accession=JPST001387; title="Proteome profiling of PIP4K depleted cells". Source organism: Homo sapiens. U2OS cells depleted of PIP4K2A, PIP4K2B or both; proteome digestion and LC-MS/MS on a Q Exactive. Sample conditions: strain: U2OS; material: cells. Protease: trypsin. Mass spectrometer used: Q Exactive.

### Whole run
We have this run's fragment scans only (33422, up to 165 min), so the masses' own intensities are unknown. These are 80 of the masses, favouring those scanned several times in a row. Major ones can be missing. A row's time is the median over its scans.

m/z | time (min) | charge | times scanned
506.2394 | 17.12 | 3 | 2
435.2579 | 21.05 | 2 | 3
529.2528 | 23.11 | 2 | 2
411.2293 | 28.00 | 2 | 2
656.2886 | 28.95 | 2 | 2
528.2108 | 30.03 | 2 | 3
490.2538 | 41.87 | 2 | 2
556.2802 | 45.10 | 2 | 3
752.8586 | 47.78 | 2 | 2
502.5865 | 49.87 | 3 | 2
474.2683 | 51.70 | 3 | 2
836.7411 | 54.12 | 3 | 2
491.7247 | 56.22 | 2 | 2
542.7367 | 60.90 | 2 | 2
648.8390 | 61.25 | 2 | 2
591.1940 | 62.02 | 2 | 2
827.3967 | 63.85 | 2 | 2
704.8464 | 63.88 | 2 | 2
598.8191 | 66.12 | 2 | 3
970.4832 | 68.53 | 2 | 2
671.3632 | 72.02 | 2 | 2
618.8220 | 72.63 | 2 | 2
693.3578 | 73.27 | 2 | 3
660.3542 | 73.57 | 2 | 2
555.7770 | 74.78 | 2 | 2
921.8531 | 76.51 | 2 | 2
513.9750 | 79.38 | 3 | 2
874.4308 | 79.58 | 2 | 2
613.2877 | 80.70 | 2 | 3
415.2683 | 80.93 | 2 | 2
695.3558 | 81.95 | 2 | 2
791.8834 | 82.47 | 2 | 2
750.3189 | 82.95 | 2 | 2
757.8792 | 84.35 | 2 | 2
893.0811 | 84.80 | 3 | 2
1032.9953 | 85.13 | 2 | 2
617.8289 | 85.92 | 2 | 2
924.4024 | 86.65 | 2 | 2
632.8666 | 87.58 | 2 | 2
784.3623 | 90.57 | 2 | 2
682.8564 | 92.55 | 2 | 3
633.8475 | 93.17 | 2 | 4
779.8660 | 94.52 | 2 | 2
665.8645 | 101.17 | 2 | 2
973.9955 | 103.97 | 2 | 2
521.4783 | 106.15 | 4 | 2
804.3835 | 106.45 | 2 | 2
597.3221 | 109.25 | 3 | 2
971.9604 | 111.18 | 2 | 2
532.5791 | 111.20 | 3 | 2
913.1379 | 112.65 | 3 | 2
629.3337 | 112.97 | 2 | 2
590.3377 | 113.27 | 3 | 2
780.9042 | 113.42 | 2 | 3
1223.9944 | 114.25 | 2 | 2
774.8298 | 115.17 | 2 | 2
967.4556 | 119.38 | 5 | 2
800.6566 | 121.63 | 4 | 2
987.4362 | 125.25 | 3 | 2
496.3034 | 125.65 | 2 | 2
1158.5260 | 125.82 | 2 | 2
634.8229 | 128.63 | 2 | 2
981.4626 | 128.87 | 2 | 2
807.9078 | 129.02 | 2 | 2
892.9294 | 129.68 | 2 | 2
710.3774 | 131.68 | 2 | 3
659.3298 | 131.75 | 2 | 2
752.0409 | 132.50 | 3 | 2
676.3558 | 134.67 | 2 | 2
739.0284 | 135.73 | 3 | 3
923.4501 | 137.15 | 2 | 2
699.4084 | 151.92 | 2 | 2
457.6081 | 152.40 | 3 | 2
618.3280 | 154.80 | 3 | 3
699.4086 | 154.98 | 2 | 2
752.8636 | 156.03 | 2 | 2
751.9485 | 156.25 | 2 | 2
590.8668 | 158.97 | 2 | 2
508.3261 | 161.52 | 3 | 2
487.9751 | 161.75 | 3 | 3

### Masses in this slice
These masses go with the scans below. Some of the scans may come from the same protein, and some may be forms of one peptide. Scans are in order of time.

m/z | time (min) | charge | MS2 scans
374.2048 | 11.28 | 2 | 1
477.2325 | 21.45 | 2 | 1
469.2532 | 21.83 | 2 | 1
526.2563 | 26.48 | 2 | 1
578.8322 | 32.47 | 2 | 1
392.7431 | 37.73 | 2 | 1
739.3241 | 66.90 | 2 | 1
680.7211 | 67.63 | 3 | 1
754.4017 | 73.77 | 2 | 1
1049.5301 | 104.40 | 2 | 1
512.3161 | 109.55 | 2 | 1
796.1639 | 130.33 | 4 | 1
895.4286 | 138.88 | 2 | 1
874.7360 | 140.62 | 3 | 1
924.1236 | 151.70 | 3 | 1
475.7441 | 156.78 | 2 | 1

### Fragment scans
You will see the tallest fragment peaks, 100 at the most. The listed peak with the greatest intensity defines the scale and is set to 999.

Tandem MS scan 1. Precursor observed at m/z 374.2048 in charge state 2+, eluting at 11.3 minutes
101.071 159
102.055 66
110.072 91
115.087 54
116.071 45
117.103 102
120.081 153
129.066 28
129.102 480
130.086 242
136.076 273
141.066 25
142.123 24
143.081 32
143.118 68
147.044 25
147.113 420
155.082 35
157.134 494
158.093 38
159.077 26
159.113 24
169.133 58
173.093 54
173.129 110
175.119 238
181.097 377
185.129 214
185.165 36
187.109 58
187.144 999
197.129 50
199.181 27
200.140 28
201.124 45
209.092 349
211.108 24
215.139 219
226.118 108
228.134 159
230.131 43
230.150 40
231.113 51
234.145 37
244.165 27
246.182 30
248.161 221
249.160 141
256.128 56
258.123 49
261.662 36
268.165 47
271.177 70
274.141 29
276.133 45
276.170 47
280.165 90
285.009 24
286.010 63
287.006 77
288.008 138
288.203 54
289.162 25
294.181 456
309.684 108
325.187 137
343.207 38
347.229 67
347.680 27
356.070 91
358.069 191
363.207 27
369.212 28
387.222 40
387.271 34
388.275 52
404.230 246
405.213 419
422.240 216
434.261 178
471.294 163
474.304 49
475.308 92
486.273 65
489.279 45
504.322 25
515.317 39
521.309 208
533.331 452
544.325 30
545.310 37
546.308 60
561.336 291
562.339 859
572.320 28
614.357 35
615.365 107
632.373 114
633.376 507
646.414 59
Top hit: no confident match

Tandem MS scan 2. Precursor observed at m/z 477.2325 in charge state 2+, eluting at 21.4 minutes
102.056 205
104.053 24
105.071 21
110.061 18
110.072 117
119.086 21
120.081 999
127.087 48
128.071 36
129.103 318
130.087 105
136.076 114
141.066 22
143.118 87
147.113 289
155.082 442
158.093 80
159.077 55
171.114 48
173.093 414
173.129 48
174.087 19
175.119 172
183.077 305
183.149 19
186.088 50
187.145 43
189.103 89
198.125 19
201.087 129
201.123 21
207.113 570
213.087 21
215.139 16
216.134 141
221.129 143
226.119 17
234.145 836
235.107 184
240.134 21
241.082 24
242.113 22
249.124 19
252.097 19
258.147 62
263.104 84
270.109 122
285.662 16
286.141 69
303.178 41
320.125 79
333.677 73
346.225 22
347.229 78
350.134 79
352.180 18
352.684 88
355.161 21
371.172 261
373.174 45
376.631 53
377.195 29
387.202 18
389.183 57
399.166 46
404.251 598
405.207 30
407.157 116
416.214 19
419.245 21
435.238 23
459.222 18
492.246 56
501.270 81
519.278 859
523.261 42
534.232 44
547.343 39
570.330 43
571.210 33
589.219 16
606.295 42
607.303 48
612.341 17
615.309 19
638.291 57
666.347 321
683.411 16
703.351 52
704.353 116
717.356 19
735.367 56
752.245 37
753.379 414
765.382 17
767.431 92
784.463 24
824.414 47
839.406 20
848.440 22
Top hit: EASFDGISK
Confidence in the match: very high
Source protein: Xaa-Pro dipeptidase (PEPD, P12955)
Labelled peaks:
  102.056 a1+
  120.081 imm F
  129.103 y1-H2O+
  130.087 y1-NH3+
  141.066 int(AS-H2O)
  143.118 int(GI-CO)
  147.113 y1+
  159.077 int(AS)
  171.114 int(GI)
  173.093 a2+
  173.129 int(IS-CO)
  183.077 b2-H2O+
  201.087 b2+
  201.123 int(IS)
  207.113 int(SF-CO)
  216.134 y2-H2O+
  234.145 y2+
  235.107 int(SF)
  240.134 int(GIS-H2O)
  258.147 int(GIS)
  263.104 int(FD)
  270.109 b3-H2O+
  286.141 int(DGI)
  320.125 int(FDG)
  333.677 y6++
  347.229 y3+
  350.134 int(SFD)
  373.174 int(DGIS)
  377.195 y7++
  404.251 y4+
  407.157 int(SFDG)
  501.270 y5-H2O+
  519.278 y5+
  666.347 y6+
  735.367 y7-H2O+
  753.379 y7+
  824.414 y8+

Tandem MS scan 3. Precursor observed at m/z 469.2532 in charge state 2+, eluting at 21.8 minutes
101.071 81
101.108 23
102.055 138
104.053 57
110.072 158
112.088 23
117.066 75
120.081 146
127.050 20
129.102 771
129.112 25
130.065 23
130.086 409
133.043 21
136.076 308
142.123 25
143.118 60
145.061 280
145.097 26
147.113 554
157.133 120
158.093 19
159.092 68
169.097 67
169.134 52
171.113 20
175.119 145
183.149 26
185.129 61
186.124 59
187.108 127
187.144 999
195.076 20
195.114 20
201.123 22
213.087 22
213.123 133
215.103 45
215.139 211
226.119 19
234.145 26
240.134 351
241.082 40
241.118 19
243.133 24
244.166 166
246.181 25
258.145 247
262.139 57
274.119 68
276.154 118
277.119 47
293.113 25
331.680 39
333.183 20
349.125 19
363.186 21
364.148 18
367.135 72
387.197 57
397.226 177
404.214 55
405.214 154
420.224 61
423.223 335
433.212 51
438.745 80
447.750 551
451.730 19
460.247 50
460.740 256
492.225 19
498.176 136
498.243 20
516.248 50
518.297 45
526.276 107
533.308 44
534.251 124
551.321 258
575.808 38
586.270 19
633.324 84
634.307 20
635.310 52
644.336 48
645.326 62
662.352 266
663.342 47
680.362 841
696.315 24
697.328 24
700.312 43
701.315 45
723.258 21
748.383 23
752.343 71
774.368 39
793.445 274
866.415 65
Top hit: [Carbamyl]-TIEKFEK
Confidence in the match: high
Source protein: Elongation factor 1-alpha 1 (EEF1A1, P68104) (or a close relative)
Labelled peaks:
  101.108 imm K
  102.055 imm E
  117.066 a1+
  120.081 imm F
  129.102 y1-H2O+
  130.086 y1-NH3+
  145.061 b1+
  147.113 y1+
  215.139 int(IE-CO)
  240.134 b2-H2O+
  243.133 int(IE)
  258.145 b2+
  276.154 y2+
  277.119 int(FE)
  331.680 b5++
  387.197 b6-H2O++
  397.226 y6++
  405.214 y3-H2O+
  423.223 y3+
  460.247 precursor-H2O++
  460.740 precursor-NH3++
  518.297 int(IEKF)
  533.308 y4-H2O+
  551.321 y4+
  644.336 b5-H2O+
  645.326 b5-NH3+
  662.352 b5+
  680.362 y5+
  774.368 b6-NH3+
  793.445 y6+

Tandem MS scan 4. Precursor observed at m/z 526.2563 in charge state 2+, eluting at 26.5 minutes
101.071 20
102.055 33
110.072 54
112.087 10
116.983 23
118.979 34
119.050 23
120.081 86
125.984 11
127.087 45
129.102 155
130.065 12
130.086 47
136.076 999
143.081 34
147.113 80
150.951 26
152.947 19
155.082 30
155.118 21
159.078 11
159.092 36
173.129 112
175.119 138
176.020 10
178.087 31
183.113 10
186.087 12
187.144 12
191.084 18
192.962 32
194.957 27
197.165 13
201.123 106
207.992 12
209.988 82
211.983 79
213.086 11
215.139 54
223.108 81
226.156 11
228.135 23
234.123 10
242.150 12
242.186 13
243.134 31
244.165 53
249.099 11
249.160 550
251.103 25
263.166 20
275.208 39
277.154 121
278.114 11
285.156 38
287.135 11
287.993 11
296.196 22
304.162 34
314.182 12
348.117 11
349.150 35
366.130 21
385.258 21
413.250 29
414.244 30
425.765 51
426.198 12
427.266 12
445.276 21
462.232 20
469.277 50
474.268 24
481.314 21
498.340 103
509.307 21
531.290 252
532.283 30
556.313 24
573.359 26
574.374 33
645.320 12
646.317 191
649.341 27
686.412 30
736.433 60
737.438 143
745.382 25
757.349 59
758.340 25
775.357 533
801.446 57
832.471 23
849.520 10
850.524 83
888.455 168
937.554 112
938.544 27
Top hit: YLEDGGLER
Confidence in the match: very high
Source protein: Epoxide hydrolase 1 (EPHX1, P07099)
Labelled peaks:
  102.055 imm E
  112.087 imm R-NH3
  136.076 imm Y
  175.119 y1+
  215.139 int(LE-CO)
  228.135 int(GGL)
  243.134 int(LE)
  249.160 a2+
  277.154 b2+
  287.135 y2-NH3+
  304.162 y2+
  474.268 y4+
  531.290 y5+
  646.317 y6+
  757.349 y7-H2O+
  758.340 y7-NH3+
  775.357 y7+

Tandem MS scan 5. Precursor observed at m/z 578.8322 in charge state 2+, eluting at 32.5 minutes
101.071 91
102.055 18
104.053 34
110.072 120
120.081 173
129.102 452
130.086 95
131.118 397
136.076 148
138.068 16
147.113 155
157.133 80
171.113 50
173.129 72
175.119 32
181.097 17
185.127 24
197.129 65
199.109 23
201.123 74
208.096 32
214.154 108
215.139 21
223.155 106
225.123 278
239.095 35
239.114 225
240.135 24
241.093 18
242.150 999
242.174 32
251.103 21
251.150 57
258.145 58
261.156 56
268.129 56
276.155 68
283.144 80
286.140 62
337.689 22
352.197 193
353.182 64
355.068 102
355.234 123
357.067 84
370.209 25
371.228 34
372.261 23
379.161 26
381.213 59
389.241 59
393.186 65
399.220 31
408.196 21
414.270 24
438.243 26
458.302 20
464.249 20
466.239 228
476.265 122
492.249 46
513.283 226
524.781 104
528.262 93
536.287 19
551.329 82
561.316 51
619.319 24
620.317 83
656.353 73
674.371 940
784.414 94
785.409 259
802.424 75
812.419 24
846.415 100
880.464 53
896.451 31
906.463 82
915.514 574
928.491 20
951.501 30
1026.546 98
Top hit: IQLQPTSIEK
Confidence in the match: very high
Source protein: Mannose-1-phosphate guanylyltransferase catalytic subunit beta (GMPPB, Q9Y5P6)
Labelled peaks:
  101.071 imm Q
  102.055 imm E
  129.102 y1-H2O+
  130.086 y1-NH3+
  147.113 y1+
  171.113 int(PT-CO)
  173.129 int(SI-CO)
  181.097 int(PT-H2O)
  199.109 int(PT)
  201.123 int(SI)
  214.154 a2+
  225.123 b2-NH3+
  242.150 b2+
  258.145 y2-H2O+
  268.129 int(PTS-H2O)
  276.155 y2+
  286.140 int(PTS)
  337.689 y6++
  355.234 b3+
  370.209 int(QLQ)
  371.228 y3-H2O+
  389.241 y3+
  399.220 int(PTSI)
  513.283 y9-H2O++
  528.262 int(PTSIE)
  674.371 y6+
  784.414 y7-H2O+
  785.409 y7-NH3+
  802.424 y7+
  915.514 y8+
  1026.546 y9-NH3+

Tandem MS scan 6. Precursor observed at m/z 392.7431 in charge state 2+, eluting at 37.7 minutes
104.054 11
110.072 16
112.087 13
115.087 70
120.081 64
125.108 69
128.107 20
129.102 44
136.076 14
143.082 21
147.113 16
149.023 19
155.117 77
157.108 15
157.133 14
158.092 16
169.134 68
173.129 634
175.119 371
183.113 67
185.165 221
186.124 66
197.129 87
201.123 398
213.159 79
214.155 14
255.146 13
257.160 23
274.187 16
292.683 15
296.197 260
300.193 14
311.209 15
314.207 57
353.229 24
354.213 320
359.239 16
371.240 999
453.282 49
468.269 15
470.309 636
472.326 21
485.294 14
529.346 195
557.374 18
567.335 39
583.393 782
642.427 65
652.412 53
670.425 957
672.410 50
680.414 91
Top hit: NKKAAPR
Confidence in the match: very low
Source protein: Rho GTPase-activating protein 23 (ARHGAP23, Q9P227), if the peptide is right
Labelled peaks:
  112.087 imm R-NH3
  157.108 y1-H2O+
  158.092 y1-NH3+
  175.119 y1+
  255.146 y2-NH3+
  257.160 b5++
  353.229 b3-H2O+
  354.213 b3-NH3+
  371.240 b3+
  670.425 y6+
Likely interfering peptide: AAIGLLAR [z=2] - b2+ 143.082, y3+ 359.239, y4+ 472.326, y5+ 529.346, y6+ 642.427

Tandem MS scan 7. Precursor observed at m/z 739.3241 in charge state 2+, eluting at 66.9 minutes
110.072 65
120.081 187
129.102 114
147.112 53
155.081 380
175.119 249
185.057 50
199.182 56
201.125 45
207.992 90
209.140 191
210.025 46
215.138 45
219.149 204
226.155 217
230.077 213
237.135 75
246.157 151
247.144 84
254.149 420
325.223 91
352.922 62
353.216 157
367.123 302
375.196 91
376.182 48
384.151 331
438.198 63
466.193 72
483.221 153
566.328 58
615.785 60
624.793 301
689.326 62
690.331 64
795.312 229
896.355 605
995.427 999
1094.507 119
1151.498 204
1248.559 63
Top hit: [Gln->pyro-Glu]-QNTGM[Oxidation]WESNANVK
Confidence in the match: high
Source protein: Integrin alpha-M (ITGAM, P11215)
Labelled peaks:
  129.102 y1-H2O+
  147.112 y1+
  367.123 b4-NH3+
  384.151 b4+
  1094.507 y9+
  1151.498 y10+

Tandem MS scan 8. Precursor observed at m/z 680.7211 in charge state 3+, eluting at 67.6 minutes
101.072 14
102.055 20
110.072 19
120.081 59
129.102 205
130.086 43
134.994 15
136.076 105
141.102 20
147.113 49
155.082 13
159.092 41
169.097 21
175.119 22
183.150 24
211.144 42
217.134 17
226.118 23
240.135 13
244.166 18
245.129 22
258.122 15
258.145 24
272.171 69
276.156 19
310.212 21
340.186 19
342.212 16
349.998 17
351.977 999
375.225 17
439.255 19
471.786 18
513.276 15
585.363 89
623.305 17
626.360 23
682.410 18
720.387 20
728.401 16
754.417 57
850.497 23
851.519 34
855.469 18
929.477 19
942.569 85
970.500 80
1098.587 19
Top hit: LRNELQTDKPFIPLVEK
Confidence in the match: very high
Source protein: Damage-control phosphatase ARMT1 (ARMT1, Q9H993)
Labelled peaks:
  101.072 imm Q
  102.055 imm E
  120.081 imm F
  129.102 y1-H2O+
  130.086 y1-NH3+
  147.113 y1+
  258.145 y2-H2O+
  276.156 y2+
  310.212 int(PLV)
  375.225 y3+
  439.255 int(PLVE)
  471.786 y8++
  513.276 b4+
  585.363 y5+
  626.360 b5+
  728.401 b12++
  754.417 b6+
  855.469 b7+
  942.569 y8+
  970.500 b8+
  1098.587 b9+

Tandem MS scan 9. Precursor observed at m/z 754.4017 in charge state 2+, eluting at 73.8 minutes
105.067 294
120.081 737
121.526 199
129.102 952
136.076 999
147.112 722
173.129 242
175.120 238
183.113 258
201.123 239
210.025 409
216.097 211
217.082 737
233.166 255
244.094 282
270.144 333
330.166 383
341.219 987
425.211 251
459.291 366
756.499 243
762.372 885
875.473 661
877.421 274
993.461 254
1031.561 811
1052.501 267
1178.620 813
Top hit: TDIFGVEETAIGKK
Confidence in the match: high
Source protein: Splicing factor 3A subunit 1 (SF3A1, Q15459)
Labelled peaks:
  120.081 imm F
  129.102 y1-H2O+
  147.112 y1+
  217.082 b2+
  330.166 b3+
  762.372 b7+
  875.473 y8+
  1031.561 y10+
  1178.620 y11+

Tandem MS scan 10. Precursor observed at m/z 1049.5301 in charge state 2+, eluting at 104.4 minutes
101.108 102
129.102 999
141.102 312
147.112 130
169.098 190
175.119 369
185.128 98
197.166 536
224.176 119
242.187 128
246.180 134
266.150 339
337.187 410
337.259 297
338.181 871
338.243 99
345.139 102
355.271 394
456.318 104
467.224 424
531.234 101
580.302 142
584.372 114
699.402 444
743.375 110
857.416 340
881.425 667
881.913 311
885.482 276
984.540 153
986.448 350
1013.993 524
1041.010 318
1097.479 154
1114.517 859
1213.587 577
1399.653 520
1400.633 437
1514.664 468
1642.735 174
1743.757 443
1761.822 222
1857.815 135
Top hit: KLLTQDWVQENYLEYR
Confidence in the match: very high
Source protein: Melanoma-associated antigen 4 (MAGEA4, P43358) (or a close relative)
Labelled peaks:
  101.108 a1+
  175.119 y1+
  224.176 b2-H2O+
  242.187 b2+
  337.259 b3-H2O+
  338.181 y2+
  338.243 b3-NH3+
  345.139 int(TQD)
  355.271 b3+
  456.318 b4+
  467.224 y3+
  580.302 y4+
  584.372 b5+
  699.402 b6+
  743.375 y5+
  857.416 y6+
  885.482 b7+
  984.540 b8+
  986.448 y7+
  1041.010 precursor-NH3++
  1097.479 y8-NH3+
  1114.517 y8+
  1213.587 y9+
  1399.653 y10+
  1514.664 y11+
  1642.735 y12+

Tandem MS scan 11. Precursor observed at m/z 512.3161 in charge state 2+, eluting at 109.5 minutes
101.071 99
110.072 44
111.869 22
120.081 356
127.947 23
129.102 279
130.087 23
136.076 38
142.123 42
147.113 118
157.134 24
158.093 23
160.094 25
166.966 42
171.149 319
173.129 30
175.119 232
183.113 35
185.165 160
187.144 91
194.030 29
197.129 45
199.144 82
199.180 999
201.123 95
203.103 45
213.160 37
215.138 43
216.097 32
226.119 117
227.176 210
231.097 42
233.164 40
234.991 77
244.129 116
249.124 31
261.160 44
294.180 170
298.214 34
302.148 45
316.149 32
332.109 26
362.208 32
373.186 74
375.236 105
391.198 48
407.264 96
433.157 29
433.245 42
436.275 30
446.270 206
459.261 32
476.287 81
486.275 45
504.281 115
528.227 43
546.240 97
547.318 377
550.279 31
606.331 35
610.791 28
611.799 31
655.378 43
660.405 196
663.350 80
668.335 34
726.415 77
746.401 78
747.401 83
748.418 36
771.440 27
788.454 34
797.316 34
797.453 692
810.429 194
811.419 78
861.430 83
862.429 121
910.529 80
Top hit: IIAATFLFK
Confidence in the match: very high
Source protein: Isopentenyl-diphosphate Delta-isomerase 1 (IDI1, Q13907)
Labelled peaks:
  120.081 imm F
  129.102 y1-H2O+
  130.087 y1-NH3+
  147.113 y1+
  199.180 a2+
  226.119 int(AAT-H2O)
  227.176 b2+
  244.129 int(AAT)
  294.180 y2+
  298.214 b3+
  362.208 int(TFL)
  391.198 int(AATF)
  407.264 y3+
  433.245 int(ATFL)
  655.378 y5+
  726.415 y6+
  797.453 y7+
  910.529 y8+
Likely interfering peptide: ITESDLSQLTASIR [z=3] - y1+ 175.119, b2+ 215.138, y3+ 375.236, y4+ 446.270, b5+ 546.240, y5+ 547.318, y6+ 660.405

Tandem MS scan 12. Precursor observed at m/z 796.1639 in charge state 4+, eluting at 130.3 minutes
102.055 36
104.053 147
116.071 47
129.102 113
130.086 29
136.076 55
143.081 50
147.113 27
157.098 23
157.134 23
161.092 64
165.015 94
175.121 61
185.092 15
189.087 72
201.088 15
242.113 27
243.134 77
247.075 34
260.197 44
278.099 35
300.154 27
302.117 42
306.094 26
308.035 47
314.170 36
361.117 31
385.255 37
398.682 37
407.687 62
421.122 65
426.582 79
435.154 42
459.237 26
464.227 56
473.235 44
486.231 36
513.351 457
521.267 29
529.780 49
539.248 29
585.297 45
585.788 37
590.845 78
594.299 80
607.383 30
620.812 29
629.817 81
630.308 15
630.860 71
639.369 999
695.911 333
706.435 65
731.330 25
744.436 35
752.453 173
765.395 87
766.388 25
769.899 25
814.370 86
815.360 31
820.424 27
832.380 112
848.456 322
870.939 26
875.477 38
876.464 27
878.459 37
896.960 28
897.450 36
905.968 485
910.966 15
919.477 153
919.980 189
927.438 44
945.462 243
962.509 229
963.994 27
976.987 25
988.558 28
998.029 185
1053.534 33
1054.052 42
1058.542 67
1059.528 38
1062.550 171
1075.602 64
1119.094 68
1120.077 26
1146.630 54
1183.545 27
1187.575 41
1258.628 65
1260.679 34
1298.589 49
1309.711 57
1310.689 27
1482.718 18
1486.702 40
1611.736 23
Top hit: IHEAAVQELRQRHGQALGELAEQLEQ[Deamidated]AR
Confidence in the match: very low
Not ruled out: IHEAAVQELRQRHGQALGELAEQ[Deamidated]LEQAR (very low)
Source protein: Myosin-14 (MYH14, Q7Z406), if the peptide is right
Labelled peaks, taking the likeliest candidate:
  102.055 imm E
  175.121 y1+
  464.227 y8-H2O++
  473.235 y8++
  486.231 y4-H2O+
  521.267 y9-NH3++
  529.780 y9++
  585.297 y10-H2O++
  585.788 y10-NH3++
  594.299 y10++
  769.899 y14-H2O++
  927.438 y8-H2O+
  945.462 y8+
  998.029 b18++
  1053.534 b19-H2O++
  1054.052 b19-NH3++
  1058.542 y9+
  1062.550 b19++
  1119.094 b20++
  1187.575 y10+

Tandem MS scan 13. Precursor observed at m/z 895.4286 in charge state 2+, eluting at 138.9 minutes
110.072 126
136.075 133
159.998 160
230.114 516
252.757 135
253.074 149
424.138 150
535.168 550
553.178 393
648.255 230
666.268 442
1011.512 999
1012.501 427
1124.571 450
Top hit: ATGALLPC[Carbamidomethyl]SRPC[Carbamidomethyl]PM[Oxidation]SR
Confidence in the match: low
Source protein: Stabilizer of axonemal microtubules 5 (SAXO5, Q8NA69), if the peptide is right
Labelled peaks:
  230.114 b3+
  648.255 y5-H2O+
  666.268 y5+
  1124.571 b11+

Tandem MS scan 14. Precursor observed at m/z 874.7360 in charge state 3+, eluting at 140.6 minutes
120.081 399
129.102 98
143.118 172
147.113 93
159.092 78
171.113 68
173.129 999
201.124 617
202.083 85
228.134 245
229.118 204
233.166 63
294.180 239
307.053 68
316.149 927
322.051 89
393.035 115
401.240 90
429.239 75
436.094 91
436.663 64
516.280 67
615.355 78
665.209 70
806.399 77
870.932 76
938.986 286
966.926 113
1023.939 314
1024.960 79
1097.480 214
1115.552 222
Top hit: unassigned

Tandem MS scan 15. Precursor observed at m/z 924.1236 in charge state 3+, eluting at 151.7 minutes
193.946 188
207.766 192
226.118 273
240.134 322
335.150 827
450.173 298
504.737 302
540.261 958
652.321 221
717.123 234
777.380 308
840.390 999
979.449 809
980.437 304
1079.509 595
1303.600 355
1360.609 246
Top hit: MPGTDAPGIPAALAFGPQVSDTLLDC[Carbamidomethyl]R
Confidence in the match: high
Source protein: Dynactin subunit 1 (DCTN1, Q14203)
Labelled peaks:
  226.118 int(PQ)
  240.134 int(PAA)
  335.150 y2+
  450.173 y3+
  652.321 y11++
  777.380 y6+
  840.390 b9+
  979.449 y8+
  1079.509 b12+

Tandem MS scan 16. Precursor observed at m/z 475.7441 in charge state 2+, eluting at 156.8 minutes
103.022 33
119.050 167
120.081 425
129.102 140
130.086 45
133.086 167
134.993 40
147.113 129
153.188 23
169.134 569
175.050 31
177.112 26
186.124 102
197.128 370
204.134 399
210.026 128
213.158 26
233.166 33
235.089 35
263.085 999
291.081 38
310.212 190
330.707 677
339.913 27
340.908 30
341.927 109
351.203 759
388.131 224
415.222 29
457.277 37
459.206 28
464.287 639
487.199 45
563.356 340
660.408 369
Top hit: C[Pyro-carbamidomethyl]FPVIFGK
Confidence in the match: moderate
Source protein: Melanoma-associated antigen 4 (MAGEA4, P43358), if the peptide is right
Labelled peaks:
  120.081 imm F
  129.102 y1-H2O+
  130.086 y1-NH3+
  147.113 y1+
  169.134 int(PV-CO)
  186.124 y2-H2O+
  197.128 int(PV)
  204.134 y2+
  213.158 int(VI)
  263.085 a2+
  291.081 b2+
  310.212 int(PVI)
  330.707 y6++
  351.203 y3+
  388.131 b3+
  459.206 a4+
  464.287 y4+
  487.199 b4+
  563.356 y5+
  660.408 y6+

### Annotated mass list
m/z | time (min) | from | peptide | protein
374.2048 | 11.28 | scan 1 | unknown | -
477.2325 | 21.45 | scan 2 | EASFDGISK | PEPD
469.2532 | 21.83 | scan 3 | [Carbamyl]-TIEKFEK | EEF1A1 (or a close relative)
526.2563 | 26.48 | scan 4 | YLEDGGLER | EPHX1
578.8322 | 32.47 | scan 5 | IQLQPTSIEK | GMPPB
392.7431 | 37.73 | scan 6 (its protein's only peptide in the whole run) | NKKAAPR (only a guess) | ARHGAP23, if the peptide is right (rests on one peptide)
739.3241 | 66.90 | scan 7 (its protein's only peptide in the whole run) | [Gln->pyro-Glu]-QNTGM[Oxidation]WESNANVK | ITGAM (rests on one peptide)
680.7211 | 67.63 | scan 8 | LRNELQTDKPFIPLVEK | ARMT1
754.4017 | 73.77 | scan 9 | TDIFGVEETAIGKK | SF3A1
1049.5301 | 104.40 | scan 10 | KLLTQDWVQENYLEYR | MAGEA4 (or a close relative)
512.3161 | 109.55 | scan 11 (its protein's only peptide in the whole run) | IIAATFLFK | IDI1 (rests on one peptide)
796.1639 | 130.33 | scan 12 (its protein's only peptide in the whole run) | IHEAAVQELRQRHGQALGELAEQLEQ[Deamidated]AR (only a guess) | MYH14, if the peptide is right (rests on one peptide)
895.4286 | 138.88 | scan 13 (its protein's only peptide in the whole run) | ATGALLPC[Carbamidomethyl]SRPC[Carbamidomethyl]PM[Oxidation]SR (uncertain) | SAXO5, if the peptide is right (rests on one peptide)
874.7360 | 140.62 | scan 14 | unknown | -
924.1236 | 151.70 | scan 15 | MPGTDAPGIPAALAFGPQVSDTLLDC[Carbamidomethyl]R | DCTN1
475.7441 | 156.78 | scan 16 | C[Pyro-carbamidomethyl]FPVIFGK (uncertain) | MAGEA4, if the peptide is right